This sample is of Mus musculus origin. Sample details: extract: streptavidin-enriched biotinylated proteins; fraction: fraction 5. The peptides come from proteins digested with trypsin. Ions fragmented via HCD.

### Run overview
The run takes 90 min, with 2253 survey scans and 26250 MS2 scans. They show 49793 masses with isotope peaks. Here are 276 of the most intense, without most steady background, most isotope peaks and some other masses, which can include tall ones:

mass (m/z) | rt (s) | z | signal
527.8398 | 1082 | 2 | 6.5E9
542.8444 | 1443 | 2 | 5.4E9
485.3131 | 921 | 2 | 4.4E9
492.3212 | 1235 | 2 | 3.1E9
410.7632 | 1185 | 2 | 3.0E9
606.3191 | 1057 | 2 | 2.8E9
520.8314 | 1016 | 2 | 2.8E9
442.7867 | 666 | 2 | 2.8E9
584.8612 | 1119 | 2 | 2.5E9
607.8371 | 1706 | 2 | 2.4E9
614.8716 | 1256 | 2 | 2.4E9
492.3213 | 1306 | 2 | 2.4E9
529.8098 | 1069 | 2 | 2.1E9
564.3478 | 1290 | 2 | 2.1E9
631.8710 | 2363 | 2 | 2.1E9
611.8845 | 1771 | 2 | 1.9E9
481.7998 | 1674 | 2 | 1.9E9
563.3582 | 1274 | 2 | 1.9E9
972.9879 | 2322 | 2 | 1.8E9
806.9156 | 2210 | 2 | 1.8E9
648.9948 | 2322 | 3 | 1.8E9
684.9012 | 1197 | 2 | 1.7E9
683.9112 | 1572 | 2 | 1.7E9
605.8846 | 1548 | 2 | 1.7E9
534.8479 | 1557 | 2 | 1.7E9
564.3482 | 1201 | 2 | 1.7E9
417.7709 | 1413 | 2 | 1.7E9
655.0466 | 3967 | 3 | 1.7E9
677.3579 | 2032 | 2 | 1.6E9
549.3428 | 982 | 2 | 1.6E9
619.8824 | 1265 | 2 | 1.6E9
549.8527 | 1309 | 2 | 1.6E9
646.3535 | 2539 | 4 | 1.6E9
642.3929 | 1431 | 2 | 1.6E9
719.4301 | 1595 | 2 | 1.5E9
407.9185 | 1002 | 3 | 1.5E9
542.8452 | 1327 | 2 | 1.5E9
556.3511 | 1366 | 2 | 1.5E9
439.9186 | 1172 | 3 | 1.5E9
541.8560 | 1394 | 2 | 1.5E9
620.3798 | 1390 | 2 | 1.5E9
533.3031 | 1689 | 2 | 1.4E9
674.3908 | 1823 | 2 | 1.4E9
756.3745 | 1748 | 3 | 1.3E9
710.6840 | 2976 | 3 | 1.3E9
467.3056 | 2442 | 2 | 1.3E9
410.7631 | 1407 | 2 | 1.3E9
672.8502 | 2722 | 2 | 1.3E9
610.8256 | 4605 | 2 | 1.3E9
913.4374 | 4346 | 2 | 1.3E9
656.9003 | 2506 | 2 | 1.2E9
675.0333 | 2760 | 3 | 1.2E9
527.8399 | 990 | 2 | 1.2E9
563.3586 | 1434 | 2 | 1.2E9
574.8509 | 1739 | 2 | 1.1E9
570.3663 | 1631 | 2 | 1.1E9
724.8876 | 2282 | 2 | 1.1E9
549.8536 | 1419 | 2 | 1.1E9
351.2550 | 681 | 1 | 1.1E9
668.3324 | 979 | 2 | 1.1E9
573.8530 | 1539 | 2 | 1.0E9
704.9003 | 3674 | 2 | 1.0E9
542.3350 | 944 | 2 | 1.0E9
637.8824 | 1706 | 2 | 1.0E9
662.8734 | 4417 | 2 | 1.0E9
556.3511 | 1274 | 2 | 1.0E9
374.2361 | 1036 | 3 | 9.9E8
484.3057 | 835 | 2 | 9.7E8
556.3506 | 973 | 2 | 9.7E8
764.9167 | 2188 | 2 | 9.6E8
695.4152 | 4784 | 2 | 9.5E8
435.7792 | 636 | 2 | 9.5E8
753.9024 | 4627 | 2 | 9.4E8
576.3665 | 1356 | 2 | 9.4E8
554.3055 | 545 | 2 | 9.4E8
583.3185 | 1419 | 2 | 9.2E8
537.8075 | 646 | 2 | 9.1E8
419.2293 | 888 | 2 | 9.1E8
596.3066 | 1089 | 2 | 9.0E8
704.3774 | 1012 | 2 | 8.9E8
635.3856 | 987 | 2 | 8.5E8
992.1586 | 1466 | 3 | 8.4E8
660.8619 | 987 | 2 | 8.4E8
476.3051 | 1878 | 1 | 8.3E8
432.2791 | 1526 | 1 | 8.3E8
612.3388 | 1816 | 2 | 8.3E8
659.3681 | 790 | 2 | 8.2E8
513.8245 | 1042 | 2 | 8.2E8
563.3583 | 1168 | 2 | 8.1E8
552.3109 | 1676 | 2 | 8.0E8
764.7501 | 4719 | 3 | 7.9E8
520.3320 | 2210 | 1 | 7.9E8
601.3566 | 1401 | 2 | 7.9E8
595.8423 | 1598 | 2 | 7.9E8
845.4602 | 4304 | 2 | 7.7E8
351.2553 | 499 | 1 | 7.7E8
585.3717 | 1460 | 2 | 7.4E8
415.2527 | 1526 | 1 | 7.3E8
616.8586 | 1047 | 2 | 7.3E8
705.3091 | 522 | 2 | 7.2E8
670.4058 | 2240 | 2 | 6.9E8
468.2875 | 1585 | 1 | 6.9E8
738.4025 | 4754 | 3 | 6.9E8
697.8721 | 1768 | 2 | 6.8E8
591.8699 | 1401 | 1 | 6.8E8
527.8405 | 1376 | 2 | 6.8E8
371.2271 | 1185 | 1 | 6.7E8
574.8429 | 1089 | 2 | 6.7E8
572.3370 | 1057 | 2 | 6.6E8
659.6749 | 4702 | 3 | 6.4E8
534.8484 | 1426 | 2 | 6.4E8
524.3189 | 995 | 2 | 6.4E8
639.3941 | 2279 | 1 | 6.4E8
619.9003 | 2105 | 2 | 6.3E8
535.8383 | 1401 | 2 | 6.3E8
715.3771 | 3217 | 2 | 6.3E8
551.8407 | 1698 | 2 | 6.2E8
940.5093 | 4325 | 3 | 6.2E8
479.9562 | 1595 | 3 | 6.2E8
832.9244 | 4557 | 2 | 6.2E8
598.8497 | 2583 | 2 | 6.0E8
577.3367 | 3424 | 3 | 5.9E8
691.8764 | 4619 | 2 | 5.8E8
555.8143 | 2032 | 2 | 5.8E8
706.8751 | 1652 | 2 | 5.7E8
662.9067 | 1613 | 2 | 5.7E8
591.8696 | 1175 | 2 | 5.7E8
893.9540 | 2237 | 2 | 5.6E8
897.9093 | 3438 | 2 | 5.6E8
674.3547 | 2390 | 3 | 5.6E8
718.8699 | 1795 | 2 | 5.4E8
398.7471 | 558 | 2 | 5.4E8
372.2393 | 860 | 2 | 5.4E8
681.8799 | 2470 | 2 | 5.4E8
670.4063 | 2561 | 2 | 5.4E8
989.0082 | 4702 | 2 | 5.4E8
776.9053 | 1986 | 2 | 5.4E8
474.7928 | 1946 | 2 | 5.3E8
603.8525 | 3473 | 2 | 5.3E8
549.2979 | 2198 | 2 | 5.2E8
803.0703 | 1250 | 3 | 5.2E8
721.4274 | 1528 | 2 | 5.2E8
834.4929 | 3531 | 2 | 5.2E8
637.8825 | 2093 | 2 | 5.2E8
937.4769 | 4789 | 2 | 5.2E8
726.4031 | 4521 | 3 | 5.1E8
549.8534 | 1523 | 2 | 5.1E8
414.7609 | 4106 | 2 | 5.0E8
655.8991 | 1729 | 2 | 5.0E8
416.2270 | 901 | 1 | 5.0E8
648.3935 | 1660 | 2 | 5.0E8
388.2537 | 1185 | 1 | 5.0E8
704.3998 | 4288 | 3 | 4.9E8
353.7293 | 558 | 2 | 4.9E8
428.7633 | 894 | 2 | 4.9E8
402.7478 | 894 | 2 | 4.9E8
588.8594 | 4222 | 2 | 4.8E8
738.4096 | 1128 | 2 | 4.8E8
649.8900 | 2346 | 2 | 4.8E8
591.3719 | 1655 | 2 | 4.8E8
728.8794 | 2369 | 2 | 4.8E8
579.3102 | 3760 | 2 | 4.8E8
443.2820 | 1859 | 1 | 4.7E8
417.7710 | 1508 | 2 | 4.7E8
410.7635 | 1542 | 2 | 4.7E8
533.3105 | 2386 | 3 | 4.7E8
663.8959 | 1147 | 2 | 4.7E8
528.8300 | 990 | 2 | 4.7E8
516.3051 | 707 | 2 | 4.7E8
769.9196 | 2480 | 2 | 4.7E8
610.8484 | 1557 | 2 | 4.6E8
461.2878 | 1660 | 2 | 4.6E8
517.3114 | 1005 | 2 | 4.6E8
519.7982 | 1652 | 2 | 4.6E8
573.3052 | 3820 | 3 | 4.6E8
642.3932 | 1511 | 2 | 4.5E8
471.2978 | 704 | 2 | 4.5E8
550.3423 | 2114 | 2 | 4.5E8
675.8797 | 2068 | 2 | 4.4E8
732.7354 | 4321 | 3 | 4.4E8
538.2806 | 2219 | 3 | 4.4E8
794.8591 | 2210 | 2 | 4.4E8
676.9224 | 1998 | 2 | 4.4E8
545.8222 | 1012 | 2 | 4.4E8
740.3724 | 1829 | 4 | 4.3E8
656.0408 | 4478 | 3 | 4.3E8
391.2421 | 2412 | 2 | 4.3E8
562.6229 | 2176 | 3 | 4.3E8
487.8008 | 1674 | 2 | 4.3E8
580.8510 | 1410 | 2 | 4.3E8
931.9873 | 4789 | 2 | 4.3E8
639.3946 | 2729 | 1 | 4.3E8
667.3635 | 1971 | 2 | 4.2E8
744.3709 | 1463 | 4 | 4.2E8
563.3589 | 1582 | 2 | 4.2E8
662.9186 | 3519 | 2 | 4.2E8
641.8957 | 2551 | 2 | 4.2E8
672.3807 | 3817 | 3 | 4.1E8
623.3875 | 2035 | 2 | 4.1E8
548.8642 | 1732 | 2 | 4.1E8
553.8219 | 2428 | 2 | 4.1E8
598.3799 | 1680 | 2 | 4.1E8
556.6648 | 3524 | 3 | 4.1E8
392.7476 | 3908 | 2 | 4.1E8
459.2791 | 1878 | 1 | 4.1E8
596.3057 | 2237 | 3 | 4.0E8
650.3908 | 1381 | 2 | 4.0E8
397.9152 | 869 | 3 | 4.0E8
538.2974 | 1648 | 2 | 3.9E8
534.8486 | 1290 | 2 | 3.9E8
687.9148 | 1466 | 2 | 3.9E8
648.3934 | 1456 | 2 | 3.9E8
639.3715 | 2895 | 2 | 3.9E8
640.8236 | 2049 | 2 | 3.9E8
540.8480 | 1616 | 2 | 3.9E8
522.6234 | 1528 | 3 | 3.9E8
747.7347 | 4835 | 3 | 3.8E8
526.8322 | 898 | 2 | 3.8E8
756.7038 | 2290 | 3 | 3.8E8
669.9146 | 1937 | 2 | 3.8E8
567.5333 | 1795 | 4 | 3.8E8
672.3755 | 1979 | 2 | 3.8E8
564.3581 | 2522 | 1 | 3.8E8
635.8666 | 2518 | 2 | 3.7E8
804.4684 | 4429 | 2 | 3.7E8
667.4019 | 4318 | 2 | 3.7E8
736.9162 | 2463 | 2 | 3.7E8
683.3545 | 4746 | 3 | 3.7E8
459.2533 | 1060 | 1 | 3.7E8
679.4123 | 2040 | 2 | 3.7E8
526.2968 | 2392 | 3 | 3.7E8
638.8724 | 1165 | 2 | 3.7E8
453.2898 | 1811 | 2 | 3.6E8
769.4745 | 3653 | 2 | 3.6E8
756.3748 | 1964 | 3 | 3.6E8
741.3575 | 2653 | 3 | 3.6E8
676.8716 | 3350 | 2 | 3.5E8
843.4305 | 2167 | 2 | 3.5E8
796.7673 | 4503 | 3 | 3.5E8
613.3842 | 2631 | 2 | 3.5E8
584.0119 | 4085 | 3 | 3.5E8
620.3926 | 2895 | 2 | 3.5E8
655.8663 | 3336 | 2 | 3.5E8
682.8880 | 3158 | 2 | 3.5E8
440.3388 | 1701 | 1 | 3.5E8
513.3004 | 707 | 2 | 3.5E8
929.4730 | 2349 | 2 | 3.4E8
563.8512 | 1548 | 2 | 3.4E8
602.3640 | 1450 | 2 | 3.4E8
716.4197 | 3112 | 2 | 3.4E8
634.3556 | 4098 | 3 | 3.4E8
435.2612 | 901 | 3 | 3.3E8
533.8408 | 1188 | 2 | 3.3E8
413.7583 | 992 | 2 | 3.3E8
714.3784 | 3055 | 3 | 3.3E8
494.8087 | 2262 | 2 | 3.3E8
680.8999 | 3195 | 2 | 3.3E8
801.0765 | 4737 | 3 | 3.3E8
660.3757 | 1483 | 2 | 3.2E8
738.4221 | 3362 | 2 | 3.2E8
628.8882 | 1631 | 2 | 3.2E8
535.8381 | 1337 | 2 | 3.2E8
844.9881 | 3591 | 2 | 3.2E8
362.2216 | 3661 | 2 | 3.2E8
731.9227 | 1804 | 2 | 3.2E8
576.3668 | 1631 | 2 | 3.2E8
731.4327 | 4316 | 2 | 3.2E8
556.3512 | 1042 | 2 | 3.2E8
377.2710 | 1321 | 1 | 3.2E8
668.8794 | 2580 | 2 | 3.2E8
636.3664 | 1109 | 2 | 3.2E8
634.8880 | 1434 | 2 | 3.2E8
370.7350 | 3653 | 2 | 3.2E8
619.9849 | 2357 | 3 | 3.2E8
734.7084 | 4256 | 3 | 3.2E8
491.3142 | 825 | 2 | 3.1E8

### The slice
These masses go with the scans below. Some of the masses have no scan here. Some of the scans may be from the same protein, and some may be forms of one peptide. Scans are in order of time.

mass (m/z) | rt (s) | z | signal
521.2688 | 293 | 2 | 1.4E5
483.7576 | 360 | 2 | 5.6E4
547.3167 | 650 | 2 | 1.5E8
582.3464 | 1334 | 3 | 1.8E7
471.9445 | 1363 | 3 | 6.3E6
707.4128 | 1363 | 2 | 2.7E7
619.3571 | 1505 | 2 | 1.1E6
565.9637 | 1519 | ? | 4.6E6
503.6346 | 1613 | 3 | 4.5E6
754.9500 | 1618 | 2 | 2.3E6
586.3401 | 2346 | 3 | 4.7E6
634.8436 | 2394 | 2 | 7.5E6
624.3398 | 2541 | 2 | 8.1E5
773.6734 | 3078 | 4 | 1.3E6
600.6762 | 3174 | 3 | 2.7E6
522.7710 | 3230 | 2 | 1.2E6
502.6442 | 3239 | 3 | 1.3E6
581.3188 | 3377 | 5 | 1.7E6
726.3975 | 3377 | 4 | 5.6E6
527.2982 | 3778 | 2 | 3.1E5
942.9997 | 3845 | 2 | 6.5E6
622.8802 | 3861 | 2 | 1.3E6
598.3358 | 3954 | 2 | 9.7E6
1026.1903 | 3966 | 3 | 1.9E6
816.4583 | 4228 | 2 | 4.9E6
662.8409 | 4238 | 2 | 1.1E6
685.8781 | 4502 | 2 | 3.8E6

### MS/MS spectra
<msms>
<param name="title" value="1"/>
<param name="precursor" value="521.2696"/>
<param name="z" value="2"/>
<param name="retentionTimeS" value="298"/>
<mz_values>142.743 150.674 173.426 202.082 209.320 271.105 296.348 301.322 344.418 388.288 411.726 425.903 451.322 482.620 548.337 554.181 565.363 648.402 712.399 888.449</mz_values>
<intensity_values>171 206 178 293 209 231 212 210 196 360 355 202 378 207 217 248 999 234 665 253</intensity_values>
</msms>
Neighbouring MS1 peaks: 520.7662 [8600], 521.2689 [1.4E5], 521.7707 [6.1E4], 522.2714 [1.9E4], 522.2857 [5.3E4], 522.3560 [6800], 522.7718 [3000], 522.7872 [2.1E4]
Best hit: unidentified

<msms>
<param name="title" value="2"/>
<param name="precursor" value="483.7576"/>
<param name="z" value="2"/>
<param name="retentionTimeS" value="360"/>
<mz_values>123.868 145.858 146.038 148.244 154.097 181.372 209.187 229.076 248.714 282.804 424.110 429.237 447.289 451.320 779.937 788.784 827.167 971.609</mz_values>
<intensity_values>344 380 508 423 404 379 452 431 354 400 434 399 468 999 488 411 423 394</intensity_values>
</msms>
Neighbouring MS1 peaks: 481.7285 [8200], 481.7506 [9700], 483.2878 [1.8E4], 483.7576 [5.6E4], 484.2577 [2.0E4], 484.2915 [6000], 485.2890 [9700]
Best hit: no confident match

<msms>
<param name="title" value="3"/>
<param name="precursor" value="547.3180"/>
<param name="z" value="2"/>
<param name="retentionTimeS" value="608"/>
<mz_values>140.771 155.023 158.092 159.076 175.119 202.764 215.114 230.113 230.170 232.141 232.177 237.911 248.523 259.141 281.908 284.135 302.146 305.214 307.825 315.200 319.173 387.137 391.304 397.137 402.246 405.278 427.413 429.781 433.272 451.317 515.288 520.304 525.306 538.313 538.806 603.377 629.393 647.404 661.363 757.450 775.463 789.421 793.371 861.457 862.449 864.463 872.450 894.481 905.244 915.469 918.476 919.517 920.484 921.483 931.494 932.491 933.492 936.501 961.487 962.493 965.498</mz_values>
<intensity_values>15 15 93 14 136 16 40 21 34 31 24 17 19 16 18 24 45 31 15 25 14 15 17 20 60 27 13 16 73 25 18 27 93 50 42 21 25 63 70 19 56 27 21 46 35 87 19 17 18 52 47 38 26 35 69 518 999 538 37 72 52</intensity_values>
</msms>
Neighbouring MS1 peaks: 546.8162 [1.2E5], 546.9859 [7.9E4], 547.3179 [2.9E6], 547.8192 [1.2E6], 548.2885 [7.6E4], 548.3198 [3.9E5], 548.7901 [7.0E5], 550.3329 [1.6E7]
Best hit: (tmtpro)-QITQSGR
Probability correct: 95%
Matched peaks:
m/z 175.119: y1
m/z 232.141: y2
m/z 319.173: y3
m/z 661.363: y6
m/z 433.272: b1
m/z 647.404: b3
m/z 775.463: b4
m/z 919.517: b6
m/z 158.092: y1-NH3
m/z 215.114: y2-NH3
m/z 302.146: y3-NH3
m/z 629.393: b3-H2O
m/z 757.450: b4-H2O
m/z 405.278: a1
m/z 538.313: precursor-H2O^2
m/z 538.806: precursor-NH3^2
m/z 305.214: tag ion

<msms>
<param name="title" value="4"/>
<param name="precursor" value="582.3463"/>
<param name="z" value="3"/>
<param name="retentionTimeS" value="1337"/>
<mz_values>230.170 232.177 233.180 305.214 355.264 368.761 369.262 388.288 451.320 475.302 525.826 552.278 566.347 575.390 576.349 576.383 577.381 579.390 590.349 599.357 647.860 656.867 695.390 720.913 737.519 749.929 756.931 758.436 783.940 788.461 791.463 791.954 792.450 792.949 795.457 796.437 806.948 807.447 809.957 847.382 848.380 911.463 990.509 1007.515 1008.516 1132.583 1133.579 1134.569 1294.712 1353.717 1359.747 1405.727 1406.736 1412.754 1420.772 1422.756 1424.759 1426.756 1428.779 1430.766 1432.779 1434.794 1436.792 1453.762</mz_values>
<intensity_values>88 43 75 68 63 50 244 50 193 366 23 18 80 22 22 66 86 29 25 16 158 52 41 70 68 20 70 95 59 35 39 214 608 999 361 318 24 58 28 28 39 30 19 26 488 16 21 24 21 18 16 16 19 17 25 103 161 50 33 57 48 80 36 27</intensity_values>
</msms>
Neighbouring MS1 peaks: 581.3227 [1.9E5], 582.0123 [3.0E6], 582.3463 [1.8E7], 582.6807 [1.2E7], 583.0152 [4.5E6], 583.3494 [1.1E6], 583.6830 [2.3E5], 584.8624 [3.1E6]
Best hit: (tmtpro)-K(tmtpro)PDTEDK(tmtpro)
Probability correct: 99%
Matched peaks:
m/z 451.320: y1
m/z 566.347: y2
m/z 695.390: y3
m/z 796.437: y4
m/z 911.463: y5
m/z 1008.516: y6
m/z 737.519: b1
m/z 369.262: b1^2
m/z 475.302: b3^2
m/z 525.826: b4^2
m/z 590.349: b5^2
m/z 1294.712: b6
m/z 647.860: b6^2
m/z 990.509: y6-H2O
m/z 576.349: precursor-H2O^3
m/z 305.214: tag ion

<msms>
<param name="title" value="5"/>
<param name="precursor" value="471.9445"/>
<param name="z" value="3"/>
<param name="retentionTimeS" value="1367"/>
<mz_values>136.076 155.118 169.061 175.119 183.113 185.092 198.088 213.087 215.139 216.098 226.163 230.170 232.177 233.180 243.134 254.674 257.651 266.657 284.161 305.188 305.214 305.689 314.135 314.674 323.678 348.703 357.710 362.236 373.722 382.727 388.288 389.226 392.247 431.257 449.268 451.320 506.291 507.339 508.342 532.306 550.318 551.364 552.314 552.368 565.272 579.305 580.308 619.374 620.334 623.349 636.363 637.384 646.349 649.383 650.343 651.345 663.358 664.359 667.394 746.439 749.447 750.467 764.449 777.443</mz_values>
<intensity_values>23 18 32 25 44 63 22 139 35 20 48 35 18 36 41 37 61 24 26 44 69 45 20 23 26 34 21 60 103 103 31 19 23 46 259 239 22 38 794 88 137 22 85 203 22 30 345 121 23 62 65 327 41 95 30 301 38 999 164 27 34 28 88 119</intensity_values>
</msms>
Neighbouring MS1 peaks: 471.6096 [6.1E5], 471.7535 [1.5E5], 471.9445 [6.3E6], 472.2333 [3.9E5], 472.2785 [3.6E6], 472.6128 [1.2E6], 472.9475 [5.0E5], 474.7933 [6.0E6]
Best hit: (tmtpro)-GSTNLEGK(tmtpro)
Probability correct: 99%
Matched peaks:
m/z 451.320: y1
m/z 226.163: y1^2
m/z 508.342: y2
m/z 254.674: y2^2
m/z 637.384: y3
m/z 750.467: y4
m/z 362.236: b1
m/z 449.268: b2
m/z 550.318: b3
m/z 664.359: b4
m/z 777.443: b5
m/z 619.374: y3-H2O
m/z 431.257: b2-H2O
m/z 532.306: b3-H2O
m/z 646.349: b4-H2O
m/z 636.363: a4
m/z 749.447: a5
m/z 198.088: int TN-H2O
m/z 215.139: int LE-CO
m/z 216.098: int TN
m/z 243.134: int LE
m/z 305.214: tag ion

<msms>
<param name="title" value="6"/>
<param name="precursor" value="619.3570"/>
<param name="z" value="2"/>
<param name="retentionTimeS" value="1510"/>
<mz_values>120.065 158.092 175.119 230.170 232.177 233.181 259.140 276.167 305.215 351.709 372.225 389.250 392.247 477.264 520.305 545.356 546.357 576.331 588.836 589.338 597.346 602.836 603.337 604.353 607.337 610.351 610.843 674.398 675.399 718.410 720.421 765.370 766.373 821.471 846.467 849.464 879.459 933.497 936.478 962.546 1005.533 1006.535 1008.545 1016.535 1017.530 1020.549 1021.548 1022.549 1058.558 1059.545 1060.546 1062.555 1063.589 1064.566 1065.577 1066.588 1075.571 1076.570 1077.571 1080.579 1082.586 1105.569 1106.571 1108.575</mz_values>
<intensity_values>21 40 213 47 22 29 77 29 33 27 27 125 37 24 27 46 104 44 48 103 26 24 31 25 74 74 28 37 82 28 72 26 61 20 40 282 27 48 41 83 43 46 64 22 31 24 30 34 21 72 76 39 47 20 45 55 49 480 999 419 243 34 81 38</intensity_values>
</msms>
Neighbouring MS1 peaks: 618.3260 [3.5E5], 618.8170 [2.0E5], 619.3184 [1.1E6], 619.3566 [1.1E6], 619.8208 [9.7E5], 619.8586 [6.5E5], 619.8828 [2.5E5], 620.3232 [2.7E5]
Best hit: (tmtpro)-SQSLEITR
Probability correct: 99%
Matched peaks:
m/z 175.119: y1
m/z 276.167: y2
m/z 389.250: y3
m/z 718.410: y6
m/z 846.467: y7
m/z 392.247: b1
m/z 520.305: b2
m/z 607.337: b3
m/z 720.421: b4
m/z 849.464: b5
m/z 962.546: b6
m/z 1063.589: b7
m/z 158.092: y1-NH3
m/z 259.140: y2-NH3
m/z 372.225: y3-NH3
m/z 821.471: a5
m/z 610.351: precursor-H2O^2
m/z 610.843: precursor-NH3^2
m/z 305.215: tag ion

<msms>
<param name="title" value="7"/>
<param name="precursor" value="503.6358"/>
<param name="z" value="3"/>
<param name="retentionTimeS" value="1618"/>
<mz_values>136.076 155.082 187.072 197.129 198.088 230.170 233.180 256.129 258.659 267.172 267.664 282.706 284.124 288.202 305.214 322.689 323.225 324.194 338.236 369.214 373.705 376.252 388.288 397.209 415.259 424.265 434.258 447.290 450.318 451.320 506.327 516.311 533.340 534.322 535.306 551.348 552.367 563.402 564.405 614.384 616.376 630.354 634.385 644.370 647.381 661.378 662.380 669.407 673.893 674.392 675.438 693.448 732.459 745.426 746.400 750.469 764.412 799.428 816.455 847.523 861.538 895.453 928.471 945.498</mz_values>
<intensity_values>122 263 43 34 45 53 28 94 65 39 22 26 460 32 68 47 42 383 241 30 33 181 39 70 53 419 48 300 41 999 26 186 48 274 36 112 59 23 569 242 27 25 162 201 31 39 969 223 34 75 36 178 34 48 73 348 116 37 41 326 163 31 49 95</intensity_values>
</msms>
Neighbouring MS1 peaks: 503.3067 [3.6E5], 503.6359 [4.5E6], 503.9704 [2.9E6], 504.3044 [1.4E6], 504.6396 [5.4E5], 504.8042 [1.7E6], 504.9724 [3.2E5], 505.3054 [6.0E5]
Best hit: (tmtpro)-AASQPGELK(tmtpro)
Probability correct: 99%
Matched peaks:
m/z 451.320: y1
m/z 564.405: y2
m/z 282.706: y2^2
m/z 693.448: y3
m/z 750.469: y4
m/z 847.523: y5
m/z 424.265: y5^2
m/z 376.252: b1
m/z 447.290: b2
m/z 534.322: b3
m/z 662.380: b4
m/z 816.455: b6
m/z 945.498: b7
m/z 675.438: y3-H2O
m/z 732.459: y4-H2O
m/z 415.259: y5-H2O^2
m/z 516.311: b3-H2O
m/z 644.370: b4-H2O
m/z 799.428: b6-NH3
m/z 928.471: b7-NH3
m/z 506.327: a3
m/z 634.385: a4
m/z 155.082: int PG
m/z 187.072: int GE
m/z 284.124: int PGE
m/z 397.209: int PGEL
m/z 305.214: tag ion

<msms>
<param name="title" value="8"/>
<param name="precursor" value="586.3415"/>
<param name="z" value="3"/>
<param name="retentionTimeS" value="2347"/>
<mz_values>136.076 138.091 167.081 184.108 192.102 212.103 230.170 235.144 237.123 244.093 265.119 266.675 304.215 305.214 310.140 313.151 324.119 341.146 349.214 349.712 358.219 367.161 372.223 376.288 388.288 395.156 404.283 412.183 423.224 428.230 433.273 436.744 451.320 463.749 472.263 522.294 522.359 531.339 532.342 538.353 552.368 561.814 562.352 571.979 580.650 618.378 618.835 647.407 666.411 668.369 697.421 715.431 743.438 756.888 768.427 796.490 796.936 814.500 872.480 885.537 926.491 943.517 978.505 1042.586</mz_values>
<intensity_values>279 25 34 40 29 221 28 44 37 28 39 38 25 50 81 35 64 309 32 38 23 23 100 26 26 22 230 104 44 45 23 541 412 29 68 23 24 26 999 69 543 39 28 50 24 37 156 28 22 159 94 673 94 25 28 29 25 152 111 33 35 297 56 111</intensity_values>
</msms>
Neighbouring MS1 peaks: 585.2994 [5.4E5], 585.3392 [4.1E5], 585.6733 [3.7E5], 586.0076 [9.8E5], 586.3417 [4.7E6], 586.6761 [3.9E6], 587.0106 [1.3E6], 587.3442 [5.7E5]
Best hit: (tmtpro)-VQPNEAVYTK(tmtpro)
Probability correct: 99%
Matched peaks:
m/z 451.320: y1
m/z 552.368: y2
m/z 715.431: y3
m/z 358.219: y3^2
m/z 814.500: y4
m/z 885.537: y5
m/z 404.283: b1
m/z 532.342: b2
m/z 743.438: b4
m/z 872.480: b5
m/z 943.517: b6
m/z 1042.586: b7
m/z 697.421: y3-H2O
m/z 349.214: y3-H2O^2
m/z 796.490: y4-H2O
m/z 668.369: y9-H2O^2
m/z 926.491: b6-NH3
m/z 376.288: a1
m/z 184.108: int PN-CO
m/z 212.103: int PN
m/z 237.123: int YT-CO
m/z 244.093: int NE
m/z 265.119: int YT
m/z 341.146: int PNE
m/z 412.183: int PNEA
m/z 136.076: imm(Y)
m/z 305.214: tag ion

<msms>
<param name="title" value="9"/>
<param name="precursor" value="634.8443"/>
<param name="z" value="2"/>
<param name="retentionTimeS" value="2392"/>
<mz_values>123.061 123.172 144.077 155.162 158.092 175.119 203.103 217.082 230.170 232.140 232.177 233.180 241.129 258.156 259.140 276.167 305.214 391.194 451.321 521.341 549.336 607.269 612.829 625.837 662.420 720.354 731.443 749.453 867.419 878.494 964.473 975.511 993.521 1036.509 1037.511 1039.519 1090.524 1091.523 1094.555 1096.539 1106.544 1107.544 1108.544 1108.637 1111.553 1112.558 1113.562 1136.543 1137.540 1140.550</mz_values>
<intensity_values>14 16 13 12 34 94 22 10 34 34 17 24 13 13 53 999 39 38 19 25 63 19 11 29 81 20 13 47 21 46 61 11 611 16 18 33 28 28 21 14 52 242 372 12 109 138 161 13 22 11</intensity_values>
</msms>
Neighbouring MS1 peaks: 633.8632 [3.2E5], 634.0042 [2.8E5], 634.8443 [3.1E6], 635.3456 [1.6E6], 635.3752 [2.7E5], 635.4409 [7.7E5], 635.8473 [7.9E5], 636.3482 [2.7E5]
Best hit: (tmtpro)-PFLSEDTR
Probability correct: 99%
Matched peaks:
m/z 175.119: y1
m/z 276.167: y2
m/z 391.194: y3
m/z 607.269: y5
m/z 720.354: y6
m/z 867.419: y7
m/z 549.336: b2
m/z 662.420: b3
m/z 749.453: b4
m/z 878.494: b5
m/z 993.521: b6
m/z 158.092: y1-NH3
m/z 258.156: y2-H2O
m/z 259.140: y2-NH3
m/z 731.443: b4-H2O
m/z 975.511: b6-H2O
m/z 521.341: a2
m/z 625.837: precursor-H2O^2
m/z 217.082: int SE
m/z 305.214: tag ion

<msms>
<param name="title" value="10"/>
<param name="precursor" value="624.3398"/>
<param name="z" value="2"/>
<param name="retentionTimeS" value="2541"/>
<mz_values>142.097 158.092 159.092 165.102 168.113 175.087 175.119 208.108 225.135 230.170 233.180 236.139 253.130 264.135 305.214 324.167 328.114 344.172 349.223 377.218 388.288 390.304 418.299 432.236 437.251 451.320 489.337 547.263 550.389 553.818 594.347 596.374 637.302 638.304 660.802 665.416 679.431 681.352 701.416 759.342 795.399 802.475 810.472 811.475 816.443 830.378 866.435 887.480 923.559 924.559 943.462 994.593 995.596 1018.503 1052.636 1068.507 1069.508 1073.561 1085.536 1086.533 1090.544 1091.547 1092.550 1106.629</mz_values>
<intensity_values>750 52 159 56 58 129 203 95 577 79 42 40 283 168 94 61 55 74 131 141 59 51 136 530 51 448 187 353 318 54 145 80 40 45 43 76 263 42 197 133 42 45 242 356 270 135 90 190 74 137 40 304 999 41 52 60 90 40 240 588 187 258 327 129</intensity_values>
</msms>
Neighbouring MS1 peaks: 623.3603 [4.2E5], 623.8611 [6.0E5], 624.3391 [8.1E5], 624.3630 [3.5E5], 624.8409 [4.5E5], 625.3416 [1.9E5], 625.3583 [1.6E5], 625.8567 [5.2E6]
Best hit: (tmtpro)-LAPDDAWR
Probability correct: 99%
Matched peaks:
m/z 175.119: y1
m/z 432.236: y3
m/z 547.263: y4
m/z 759.342: y6
m/z 830.378: y7
m/z 418.299: b1
m/z 489.337: b2
m/z 701.416: b4
m/z 816.443: b5
m/z 887.480: b6
m/z 1073.561: b7
m/z 158.092: y1-NH3
m/z 344.172: y2-NH3
m/z 390.304: a1
m/z 328.114: int PDD
m/z 159.092: imm(W)
m/z 305.214: tag ion

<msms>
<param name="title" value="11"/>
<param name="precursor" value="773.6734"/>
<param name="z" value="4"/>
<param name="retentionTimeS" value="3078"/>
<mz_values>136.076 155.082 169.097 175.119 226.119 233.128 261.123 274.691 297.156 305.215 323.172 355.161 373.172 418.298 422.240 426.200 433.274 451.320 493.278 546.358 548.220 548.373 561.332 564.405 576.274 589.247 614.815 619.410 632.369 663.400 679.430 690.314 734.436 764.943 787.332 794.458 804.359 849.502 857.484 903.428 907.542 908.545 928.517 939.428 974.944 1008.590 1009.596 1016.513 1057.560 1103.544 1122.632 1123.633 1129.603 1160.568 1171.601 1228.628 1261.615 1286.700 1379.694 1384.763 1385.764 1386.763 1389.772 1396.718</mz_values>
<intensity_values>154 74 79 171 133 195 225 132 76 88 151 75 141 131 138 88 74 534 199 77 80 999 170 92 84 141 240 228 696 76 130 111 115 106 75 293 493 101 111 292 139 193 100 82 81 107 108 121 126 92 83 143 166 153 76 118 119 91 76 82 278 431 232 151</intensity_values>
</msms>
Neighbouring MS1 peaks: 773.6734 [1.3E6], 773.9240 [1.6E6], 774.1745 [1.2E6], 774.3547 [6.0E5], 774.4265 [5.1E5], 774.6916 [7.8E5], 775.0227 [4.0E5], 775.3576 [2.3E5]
Best hit: (tmtpro)-QGAAPQAENGPAPGPAVAPSVATEAPK(tmtpro)
Probability correct: 99%
Matched peaks:
m/z 451.320: y1
m/z 548.373: y2
m/z 274.691: y2^2
m/z 619.410: y3
m/z 849.502: y5
m/z 433.274: b1
m/z 561.332: b3
m/z 632.369: b4
m/z 857.484: b6
m/z 928.517: b7
m/z 1057.560: b8
m/z 1171.601: b9
m/z 1228.628: b10
m/z 1396.718: b12
m/z 1379.694: b12-NH3
m/z 226.119: int GPA
m/z 297.156: int APQ
m/z 323.172: int GPAP
m/z 373.172: int ATEA
m/z 422.240: int PGPAV
m/z 426.200: int PQAE
m/z 493.278: int PGPAVA
m/z 305.215: tag ion

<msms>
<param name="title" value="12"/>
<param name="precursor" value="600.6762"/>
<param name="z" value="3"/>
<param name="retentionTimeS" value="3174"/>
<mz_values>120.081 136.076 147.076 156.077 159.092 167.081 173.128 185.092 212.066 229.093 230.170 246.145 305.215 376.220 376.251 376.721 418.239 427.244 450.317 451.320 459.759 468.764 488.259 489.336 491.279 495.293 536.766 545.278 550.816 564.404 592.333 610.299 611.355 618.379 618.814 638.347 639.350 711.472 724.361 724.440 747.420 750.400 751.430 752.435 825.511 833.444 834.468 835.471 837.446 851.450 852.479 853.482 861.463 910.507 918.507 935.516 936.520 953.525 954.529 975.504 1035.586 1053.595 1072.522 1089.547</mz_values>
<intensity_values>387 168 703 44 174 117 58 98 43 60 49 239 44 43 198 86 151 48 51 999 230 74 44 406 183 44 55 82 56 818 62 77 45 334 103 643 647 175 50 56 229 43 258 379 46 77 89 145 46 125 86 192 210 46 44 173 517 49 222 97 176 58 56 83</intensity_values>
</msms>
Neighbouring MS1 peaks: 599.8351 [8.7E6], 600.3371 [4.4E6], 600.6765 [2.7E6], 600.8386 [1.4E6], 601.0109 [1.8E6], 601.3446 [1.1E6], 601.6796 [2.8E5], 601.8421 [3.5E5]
Best hit: (tmtpro)-AIEENNNFIK(tmtpro)
Probability correct: 99%
Matched peaks:
m/z 451.320: y1
m/z 564.404: y2
m/z 711.472: y3
m/z 825.511: y4
m/z 1053.595: y6
m/z 376.251: b1
m/z 489.336: b2
m/z 618.379: b3
m/z 747.420: b4
m/z 861.463: b5
m/z 975.504: b6
m/z 1089.547: b7
m/z 1072.522: b7-NH3
m/z 120.081: imm(F)
m/z 305.215: tag ion

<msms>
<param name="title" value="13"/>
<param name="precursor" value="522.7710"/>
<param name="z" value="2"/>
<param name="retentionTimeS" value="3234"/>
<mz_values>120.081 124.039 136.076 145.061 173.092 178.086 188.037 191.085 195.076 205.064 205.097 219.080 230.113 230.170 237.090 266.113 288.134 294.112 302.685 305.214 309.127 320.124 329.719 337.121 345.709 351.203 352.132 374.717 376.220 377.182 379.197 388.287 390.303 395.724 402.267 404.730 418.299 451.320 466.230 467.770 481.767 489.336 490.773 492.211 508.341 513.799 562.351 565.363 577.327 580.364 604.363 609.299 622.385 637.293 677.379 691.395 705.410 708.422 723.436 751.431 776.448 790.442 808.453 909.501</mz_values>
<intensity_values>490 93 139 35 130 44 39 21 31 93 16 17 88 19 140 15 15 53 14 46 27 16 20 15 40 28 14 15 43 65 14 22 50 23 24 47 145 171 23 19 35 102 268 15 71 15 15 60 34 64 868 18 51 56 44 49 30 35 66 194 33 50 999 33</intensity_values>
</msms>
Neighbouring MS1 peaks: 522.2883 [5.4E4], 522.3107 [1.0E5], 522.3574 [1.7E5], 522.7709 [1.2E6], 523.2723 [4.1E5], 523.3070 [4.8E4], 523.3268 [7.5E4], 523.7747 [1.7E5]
Best hit: (tmtpro)-IADFGM(ox)A
Probability correct: 98%
Matched peaks:
m/z 237.090: y2
m/z 294.112: y3
m/z 418.299: b1
m/z 489.336: b2
m/z 604.363: b3
m/z 751.431: b4
m/z 808.453: b5
m/z 173.092: y2-CH4SO
m/z 219.080: y2-H2O
m/z 230.113: y3-CH4SO
m/z 377.182: y4-CH4SO
m/z 492.211: y5-CH4SO
m/z 790.442: b5-H2O
m/z 390.303: a1
m/z 723.436: a4
m/z 490.773: precursor-CH4SO^2
m/z 205.064: int GM(ox)
m/z 205.097: int FG
m/z 320.124: int DFG
m/z 352.132: int FGM(ox)
m/z 120.081: imm(F)
m/z 305.214: tag ion

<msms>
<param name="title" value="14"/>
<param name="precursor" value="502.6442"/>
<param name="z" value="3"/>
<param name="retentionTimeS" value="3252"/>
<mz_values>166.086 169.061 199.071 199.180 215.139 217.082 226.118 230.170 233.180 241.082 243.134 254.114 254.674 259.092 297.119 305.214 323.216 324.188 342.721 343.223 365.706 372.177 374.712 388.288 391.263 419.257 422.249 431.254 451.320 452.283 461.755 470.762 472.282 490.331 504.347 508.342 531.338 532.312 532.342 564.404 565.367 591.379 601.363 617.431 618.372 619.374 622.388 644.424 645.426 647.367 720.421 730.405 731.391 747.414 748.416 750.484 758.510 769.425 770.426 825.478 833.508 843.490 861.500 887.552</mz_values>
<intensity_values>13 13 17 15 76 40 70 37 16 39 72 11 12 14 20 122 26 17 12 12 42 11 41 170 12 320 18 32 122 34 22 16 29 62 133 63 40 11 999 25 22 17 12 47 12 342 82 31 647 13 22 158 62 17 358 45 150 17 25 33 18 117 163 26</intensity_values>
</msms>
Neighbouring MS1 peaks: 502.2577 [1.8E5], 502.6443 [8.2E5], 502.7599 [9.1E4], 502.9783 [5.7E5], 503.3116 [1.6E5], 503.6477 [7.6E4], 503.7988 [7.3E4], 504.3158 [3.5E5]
Best hit: (tmtpro)-NIILEE(-h2o)GK(tmtpro)
Probability correct: 90%
Matched peaks:
m/z 451.320: y1
m/z 508.342: y2
m/z 254.674: y2^2
m/z 619.374: y3
m/z 748.416: y4
m/z 374.712: y4^2
m/z 861.500: y5
m/z 431.254: y5^2
m/z 419.257: b1
m/z 532.342: b2
m/z 645.426: b3
m/z 758.510: b4
m/z 887.552: b5
m/z 490.331: y2-H2O
m/z 601.363: y3-H2O
m/z 730.405: y4-H2O
m/z 731.391: y4-NH3
m/z 365.706: y4-H2O^2
m/z 843.490: y5-H2O
m/z 422.249: y5-H2O^2
m/z 391.263: a1
m/z 504.347: a2
m/z 617.431: a3
m/z 169.061: int E(-h2o)G
m/z 215.139: int LE-CO
m/z 241.082: int EE(-h2o)
m/z 243.134: int LE
m/z 305.214: tag ion

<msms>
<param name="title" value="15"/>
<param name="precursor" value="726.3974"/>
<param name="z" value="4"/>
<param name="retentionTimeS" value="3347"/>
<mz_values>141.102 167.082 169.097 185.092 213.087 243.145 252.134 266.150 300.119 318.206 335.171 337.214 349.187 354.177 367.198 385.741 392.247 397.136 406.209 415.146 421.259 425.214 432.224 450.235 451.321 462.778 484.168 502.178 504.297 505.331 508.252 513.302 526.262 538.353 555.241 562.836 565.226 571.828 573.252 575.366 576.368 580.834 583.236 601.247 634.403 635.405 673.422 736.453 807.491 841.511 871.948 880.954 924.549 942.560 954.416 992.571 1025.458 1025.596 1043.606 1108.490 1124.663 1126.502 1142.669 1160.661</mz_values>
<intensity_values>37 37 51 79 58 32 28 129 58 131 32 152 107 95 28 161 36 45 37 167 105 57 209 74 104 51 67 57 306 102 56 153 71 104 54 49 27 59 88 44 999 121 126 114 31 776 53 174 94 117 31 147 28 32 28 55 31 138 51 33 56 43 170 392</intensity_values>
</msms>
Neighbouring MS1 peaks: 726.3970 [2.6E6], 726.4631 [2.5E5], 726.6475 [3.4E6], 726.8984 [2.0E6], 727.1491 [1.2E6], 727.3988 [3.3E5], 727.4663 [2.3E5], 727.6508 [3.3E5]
Best hit: no reliable match

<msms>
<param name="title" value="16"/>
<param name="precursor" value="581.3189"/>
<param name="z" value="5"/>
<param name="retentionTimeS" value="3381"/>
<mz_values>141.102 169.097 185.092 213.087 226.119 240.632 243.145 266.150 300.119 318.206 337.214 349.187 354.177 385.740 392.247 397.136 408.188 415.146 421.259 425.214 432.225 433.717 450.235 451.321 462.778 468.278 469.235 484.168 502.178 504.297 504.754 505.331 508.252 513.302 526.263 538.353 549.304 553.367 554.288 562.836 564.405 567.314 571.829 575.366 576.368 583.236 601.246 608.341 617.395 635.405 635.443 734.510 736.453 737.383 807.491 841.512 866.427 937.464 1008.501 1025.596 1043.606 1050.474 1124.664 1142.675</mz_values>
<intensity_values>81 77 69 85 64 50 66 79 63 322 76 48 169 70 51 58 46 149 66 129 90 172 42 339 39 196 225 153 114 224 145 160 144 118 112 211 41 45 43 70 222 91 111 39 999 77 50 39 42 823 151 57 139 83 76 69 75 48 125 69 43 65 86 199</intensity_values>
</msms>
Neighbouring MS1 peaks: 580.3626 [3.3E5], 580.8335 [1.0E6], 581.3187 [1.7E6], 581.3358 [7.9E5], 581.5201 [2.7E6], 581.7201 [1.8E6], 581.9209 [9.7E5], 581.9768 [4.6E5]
Best hit: (tmtpro)-SFLDSRHLDHYTVYNLSPK(tmtpro) via the M+2 peak
Probability correct: 30%
Other contenders: (tmtpro)-SFLDSRHLDHYTVYNLPSK(tmtpro) via the M+2 peak (15%); none of these (55%)
Matched peaks for the first candidate:
m/z 451.321: y1
m/z 635.405: y3
m/z 318.206: y3^2
m/z 1025.596: y6
m/z 513.302: y6^2
m/z 1124.664: y7
m/z 562.836: y7^2
m/z 392.247: b1
m/z 617.395: y3-H2O
m/z 504.297: y6-H2O^2

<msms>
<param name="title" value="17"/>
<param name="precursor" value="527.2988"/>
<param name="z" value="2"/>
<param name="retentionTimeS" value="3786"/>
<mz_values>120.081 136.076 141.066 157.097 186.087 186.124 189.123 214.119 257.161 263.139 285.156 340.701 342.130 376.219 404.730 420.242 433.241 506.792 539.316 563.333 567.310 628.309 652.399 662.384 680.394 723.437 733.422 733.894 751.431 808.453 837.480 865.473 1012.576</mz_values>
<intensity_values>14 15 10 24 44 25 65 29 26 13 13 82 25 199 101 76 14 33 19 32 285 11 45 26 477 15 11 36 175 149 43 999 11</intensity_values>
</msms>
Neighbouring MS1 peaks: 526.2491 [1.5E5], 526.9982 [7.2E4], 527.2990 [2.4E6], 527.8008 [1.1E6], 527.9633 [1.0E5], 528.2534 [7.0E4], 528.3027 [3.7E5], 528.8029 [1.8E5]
Best hit: (tmtpro)-DFLAGGVA
Probability correct: 99%
Matched peaks:
m/z 189.123: y2
m/z 420.242: b1
m/z 567.310: b2
m/z 680.394: b3
m/z 751.431: b4
m/z 808.453: b5
m/z 865.473: b6
m/z 285.156: y4-H2O
m/z 662.384: b3-H2O
m/z 733.422: b4-H2O
m/z 539.316: a2
m/z 652.399: a3
m/z 723.437: a4
m/z 837.480: a6
m/z 157.097: int GV
m/z 186.087: int AGG
m/z 214.119: int GGV
m/z 120.081: imm(F)

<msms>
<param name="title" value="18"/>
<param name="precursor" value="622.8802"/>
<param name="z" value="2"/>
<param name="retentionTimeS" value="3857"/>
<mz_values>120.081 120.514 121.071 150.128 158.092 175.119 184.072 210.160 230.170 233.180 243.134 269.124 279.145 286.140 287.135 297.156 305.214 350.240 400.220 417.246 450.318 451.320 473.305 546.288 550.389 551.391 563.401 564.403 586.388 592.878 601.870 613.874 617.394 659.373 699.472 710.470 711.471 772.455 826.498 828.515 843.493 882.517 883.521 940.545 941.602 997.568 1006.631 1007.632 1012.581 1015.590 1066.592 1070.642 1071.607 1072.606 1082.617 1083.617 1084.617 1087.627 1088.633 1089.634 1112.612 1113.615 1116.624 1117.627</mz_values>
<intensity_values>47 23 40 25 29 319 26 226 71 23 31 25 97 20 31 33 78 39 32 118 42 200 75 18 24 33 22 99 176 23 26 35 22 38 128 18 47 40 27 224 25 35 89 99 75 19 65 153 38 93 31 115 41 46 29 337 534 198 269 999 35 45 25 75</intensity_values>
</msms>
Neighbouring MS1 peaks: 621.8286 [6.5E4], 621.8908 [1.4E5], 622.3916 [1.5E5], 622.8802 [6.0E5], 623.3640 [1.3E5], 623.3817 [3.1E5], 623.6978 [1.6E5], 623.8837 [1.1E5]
Best hit: (tmtpro)-PALLELER
Probability correct: 99%
Matched peaks:
m/z 175.119: y1
m/z 417.246: y3
m/z 546.288: y4
m/z 659.373: y5
m/z 772.455: y6
m/z 843.493: y7
m/z 473.305: b2
m/z 586.388: b3
m/z 699.472: b4
m/z 828.515: b5
m/z 941.602: b6
m/z 1070.642: b7
m/z 158.092: y1-NH3
m/z 287.135: y2-NH3
m/z 400.220: y3-NH3
m/z 613.874: precursor-H2O^2
m/z 305.214: tag ion

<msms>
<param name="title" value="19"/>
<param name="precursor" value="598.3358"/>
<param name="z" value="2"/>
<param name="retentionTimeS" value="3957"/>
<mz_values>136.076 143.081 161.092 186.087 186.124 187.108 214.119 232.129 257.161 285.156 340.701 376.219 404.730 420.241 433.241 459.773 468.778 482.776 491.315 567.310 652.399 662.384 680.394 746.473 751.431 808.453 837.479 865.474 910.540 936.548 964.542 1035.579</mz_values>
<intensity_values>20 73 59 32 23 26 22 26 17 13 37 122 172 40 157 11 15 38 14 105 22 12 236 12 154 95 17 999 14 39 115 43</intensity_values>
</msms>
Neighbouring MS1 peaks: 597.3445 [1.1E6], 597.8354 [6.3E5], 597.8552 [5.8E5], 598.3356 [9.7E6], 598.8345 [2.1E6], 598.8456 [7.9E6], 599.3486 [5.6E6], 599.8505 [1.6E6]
Against scan 17, this peptide measures about 142.07 Da heavier. Recurring here: that scan's b1, b2, b3, b4, b5 and b6.
Best hit: (tmtpro)-DFLAGGVAAA
Probability correct: 99%
Matched peaks:
m/z 161.092: y2
m/z 232.129: y3
m/z 420.241: b1
m/z 567.310: b2
m/z 680.394: b3
m/z 751.431: b4
m/z 808.453: b5
m/z 865.474: b6
m/z 964.542: b7
m/z 1035.579: b8
m/z 143.081: y2-H2O
m/z 214.119: y3-H2O
m/z 662.384: b3-H2O
m/z 652.399: a3
m/z 837.479: a6
m/z 936.548: a7
m/z 186.087: int AGG
m/z 285.156: int AGGV

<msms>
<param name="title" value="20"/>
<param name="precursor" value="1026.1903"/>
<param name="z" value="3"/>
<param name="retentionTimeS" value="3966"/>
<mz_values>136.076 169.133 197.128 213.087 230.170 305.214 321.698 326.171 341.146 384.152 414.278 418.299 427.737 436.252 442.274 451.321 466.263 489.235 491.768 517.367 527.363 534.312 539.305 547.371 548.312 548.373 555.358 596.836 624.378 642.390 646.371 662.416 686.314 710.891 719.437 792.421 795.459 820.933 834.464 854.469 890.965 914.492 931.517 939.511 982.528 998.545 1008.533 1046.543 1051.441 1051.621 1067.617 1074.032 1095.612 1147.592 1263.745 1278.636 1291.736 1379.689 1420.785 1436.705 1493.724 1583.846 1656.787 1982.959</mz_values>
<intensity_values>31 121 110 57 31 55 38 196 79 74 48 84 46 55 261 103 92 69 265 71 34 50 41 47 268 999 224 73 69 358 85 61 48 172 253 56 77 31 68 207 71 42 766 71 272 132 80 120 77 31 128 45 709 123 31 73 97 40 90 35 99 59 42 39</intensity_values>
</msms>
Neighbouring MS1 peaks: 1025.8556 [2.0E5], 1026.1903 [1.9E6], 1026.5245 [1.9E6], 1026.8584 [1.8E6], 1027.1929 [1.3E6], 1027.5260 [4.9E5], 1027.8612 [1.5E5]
Best hit: (tmtpro)-HISPDQLPVEYGGTMTDPDGNPK(tmtpro)
Probability correct: 99%
Matched peaks:
m/z 451.321: y1
m/z 548.373: y2
m/z 662.416: y3
m/z 719.437: y4
m/z 834.464: y5
m/z 931.517: y6
m/z 466.263: y6^2
m/z 1046.543: y7
m/z 1147.592: y8
m/z 1278.636: y9
m/z 1379.689: y10
m/z 1436.705: y11
m/z 1493.724: y12
m/z 1656.787: y13
m/z 442.274: b1
m/z 555.358: b2
m/z 642.390: b3
m/z 321.698: b3^2
m/z 854.469: b5
m/z 427.737: b5^2
m/z 982.528: b6
m/z 491.768: b6^2
m/z 1095.612: b7
m/z 548.312: b7^2
m/z 596.836: b8^2
m/z 1291.736: b9
m/z 646.371: b9^2
m/z 1420.785: b10
m/z 710.891: b10^2
m/z 1583.846: b11
m/z 792.421: b11^2
m/z 820.933: b12^2
m/z 914.492: y6-NH3
m/z 624.378: b3-H2O
m/z 539.305: b7-H2O^2
m/z 890.965: b14-H2O^2
m/z 414.278: a1
m/z 527.363: a2
m/z 1067.617: a7
m/z 1263.745: a9
m/z 169.133: int PV-CO
m/z 197.128: int PV
m/z 213.087: int PD
m/z 326.171: int PVE
m/z 341.146: int PDQ
m/z 384.152: int PDGN
m/z 489.235: int PVEY
m/z 136.076: imm(Y)
m/z 305.214: tag ion

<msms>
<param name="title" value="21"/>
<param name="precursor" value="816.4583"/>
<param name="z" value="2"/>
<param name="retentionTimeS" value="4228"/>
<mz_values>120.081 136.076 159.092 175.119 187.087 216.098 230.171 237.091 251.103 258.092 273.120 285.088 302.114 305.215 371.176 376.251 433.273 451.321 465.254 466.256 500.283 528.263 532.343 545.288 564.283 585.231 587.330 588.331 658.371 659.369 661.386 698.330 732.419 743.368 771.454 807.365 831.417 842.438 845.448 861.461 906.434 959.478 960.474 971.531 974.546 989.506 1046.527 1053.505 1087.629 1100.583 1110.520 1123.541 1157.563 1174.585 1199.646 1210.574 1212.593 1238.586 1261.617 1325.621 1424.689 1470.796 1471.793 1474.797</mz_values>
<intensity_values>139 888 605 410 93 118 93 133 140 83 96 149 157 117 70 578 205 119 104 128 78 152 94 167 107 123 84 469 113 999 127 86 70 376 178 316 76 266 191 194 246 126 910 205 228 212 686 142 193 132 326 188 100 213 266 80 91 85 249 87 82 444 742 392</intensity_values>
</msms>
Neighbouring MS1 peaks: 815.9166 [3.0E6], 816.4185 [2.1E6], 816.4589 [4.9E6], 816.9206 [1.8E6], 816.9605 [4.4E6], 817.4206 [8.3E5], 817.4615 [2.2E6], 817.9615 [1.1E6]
Best hit: (tmtpro)-QVEAELLPC(cam)LR
Probability correct: 99%
Matched peaks:
m/z 175.119: y1
m/z 545.288: y4
m/z 658.371: y5
m/z 771.454: y6
m/z 971.531: y8
m/z 1100.583: y9
m/z 1199.646: y10
m/z 433.273: b1
m/z 532.343: b2
m/z 661.386: b3
m/z 732.419: b4
m/z 861.461: b5
m/z 974.546: b6
m/z 1087.629: b7
m/z 528.263: y4-NH3
m/z 305.215: tag ion

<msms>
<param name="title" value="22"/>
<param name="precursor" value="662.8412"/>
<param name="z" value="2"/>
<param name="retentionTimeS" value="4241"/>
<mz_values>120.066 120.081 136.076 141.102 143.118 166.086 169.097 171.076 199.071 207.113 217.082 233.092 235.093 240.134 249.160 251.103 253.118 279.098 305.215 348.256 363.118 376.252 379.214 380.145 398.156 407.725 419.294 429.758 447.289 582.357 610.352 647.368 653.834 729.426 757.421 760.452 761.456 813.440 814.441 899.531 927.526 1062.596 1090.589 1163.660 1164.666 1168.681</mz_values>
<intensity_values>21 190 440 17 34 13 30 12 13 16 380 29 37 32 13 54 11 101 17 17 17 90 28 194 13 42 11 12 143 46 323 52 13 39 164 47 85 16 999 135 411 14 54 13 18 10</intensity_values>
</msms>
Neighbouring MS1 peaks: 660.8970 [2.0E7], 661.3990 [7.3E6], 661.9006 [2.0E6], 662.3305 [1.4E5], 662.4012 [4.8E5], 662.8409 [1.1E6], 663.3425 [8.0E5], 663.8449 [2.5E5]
Best hit: (tmtpro)-AAYFGIYDT
Probability correct: 99%
Matched peaks:
m/z 120.066: y1
m/z 235.093: y2
m/z 398.156: y3
m/z 376.252: b1
m/z 447.289: b2
m/z 610.352: b3
m/z 757.421: b4
m/z 814.441: b5
m/z 927.526: b6
m/z 1090.589: b7
m/z 217.082: y2-H2O
m/z 380.145: y3-H2O
m/z 348.256: a1
m/z 419.294: a2
m/z 582.357: a3
m/z 729.426: a4
m/z 899.531: a6
m/z 1062.596: a7
m/z 653.834: precursor-H2O^2
m/z 251.103: int YD-CO
m/z 279.098: int YD
m/z 120.081: imm(F)
m/z 136.076: imm(Y)
m/z 305.215: tag ion

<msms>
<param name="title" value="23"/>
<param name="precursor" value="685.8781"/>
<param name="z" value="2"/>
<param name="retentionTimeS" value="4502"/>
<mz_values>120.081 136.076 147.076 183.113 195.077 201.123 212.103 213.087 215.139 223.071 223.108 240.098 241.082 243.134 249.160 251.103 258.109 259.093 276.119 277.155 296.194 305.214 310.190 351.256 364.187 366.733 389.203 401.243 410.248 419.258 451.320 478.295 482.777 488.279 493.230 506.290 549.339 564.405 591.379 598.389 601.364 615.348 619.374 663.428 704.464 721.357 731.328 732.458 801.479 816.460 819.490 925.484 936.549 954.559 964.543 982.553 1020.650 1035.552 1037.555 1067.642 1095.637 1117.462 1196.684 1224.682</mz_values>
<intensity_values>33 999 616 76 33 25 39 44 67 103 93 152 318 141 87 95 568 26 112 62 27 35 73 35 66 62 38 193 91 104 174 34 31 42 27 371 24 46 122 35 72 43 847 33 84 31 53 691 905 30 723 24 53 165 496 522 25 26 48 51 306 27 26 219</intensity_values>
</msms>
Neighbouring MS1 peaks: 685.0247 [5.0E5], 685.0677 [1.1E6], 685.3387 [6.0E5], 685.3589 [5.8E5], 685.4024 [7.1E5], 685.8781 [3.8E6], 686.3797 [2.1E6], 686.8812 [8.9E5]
Best hit: (tmtpro)-NSLISYLEQ
Probability correct: 99%
Matched peaks:
m/z 147.076: y1
m/z 276.119: y2
m/z 389.203: y3
m/z 419.258: b1
m/z 506.290: b2
m/z 619.374: b3
m/z 732.458: b4
m/z 819.490: b5
m/z 982.553: b6
m/z 1095.637: b7
m/z 1224.682: b8
m/z 258.109: y2-H2O
m/z 259.093: y2-NH3
m/z 488.279: b2-H2O
m/z 601.364: b3-H2O
m/z 801.479: b5-H2O
m/z 964.543: b6-H2O
m/z 478.295: a2
m/z 591.379: a3
m/z 704.464: a4
m/z 954.559: a6
m/z 1067.642: a7
m/z 1196.684: a8
m/z 183.113: int SL-H2O
m/z 201.123: int SL
m/z 215.139: int LE-CO
m/z 223.108: int SY-CO
m/z 243.134: int LE
m/z 249.160: int YL-CO
m/z 251.103: int SY
m/z 277.155: int YL
m/z 364.187: int ISY
m/z 493.230: int SYLE
m/z 136.076: imm(Y)
m/z 305.214: tag ion

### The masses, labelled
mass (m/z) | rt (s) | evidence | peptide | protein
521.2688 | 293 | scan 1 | unknown | -
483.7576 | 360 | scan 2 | unknown | -
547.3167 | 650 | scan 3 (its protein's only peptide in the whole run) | (tmtpro)-QITQSGR | Nudt7 (rests on one peptide)
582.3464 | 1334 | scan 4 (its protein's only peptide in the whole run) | (tmtpro)-K(tmtpro)PDTEDK(tmtpro) | Micu1 (rests on one peptide)
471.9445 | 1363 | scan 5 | (tmtpro)-GSTNLEGK(tmtpro) | Dnajc6
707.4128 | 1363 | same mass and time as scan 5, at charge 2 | (tmtpro)-GSTNLEGK(tmtpro) | Dnajc6
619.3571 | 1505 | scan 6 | (tmtpro)-SQSLEITR | Uso1
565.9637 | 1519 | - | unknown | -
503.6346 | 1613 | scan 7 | (tmtpro)-AASQPGELK(tmtpro) | Cpe
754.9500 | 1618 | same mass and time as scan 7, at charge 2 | (tmtpro)-AASQPGELK(tmtpro) | Cpe
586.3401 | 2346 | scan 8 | (tmtpro)-VQPNEAVYTK(tmtpro) | G6pdx
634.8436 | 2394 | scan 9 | (tmtpro)-PFLSEDTR | Sec14l2
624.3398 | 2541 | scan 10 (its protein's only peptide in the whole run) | (tmtpro)-LAPDDAWR | Usp31 (rests on one peptide)
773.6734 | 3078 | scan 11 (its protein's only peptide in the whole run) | (tmtpro)-QGAAPQAENGPAPGPAVAPSVATEAPK(tmtpro) | Sart3 (rests on one peptide)
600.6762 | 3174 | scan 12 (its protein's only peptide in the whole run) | (tmtpro)-AIEENNNFIK(tmtpro) | Stmn4 (rests on one peptide)
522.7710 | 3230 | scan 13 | (tmtpro)-IADFGM(ox)A | Brsk2 (or a close relative)
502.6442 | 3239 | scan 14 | (tmtpro)-NIILEE(-h2o)GK(tmtpro) | Cfl1
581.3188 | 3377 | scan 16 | (tmtpro)-SFLDSRHLDHYTVYNLSPK(tmtpro) via the M+2 peak (only a guess) | Dnajc6, if the peptide is right
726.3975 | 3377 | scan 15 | unknown | -
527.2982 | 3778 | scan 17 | (tmtpro)-DFLAGGVA | Slc25a5
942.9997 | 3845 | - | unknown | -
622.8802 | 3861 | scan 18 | (tmtpro)-PALLELER | Ppp1r12c
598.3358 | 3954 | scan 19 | (tmtpro)-DFLAGGVAAA | Slc25a5
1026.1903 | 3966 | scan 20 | (tmtpro)-HISPDQLPVEYGGTMTDPDGNPK(tmtpro) | Sec14l2
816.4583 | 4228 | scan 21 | (tmtpro)-QVEAELLPC(cam)LR | Akr7a2
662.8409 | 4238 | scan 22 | (tmtpro)-AAYFGIYDT | Slc25a5
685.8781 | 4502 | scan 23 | (tmtpro)-NSLISYLEQ | Cpe

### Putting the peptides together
- Scans 7 and 23: 2 peptides of Carboxypeptidase E (Cpe, Q00493). These scans cover residues 165-173 and 363-371 of its 476 residues.
- Scans 9 and 20: 2 peptides of SEC14-like protein 2 (Sec14l2, Q99J08). These scans cover residues 207-214 and 231-253 of its 403 residues.
- Scans 17, 19 and 22: 3 peptides of ADP/ATP translocase 2 (Slc25a5, P51881). These scans cover residues 11-20 and 189-197 of its 298 residues.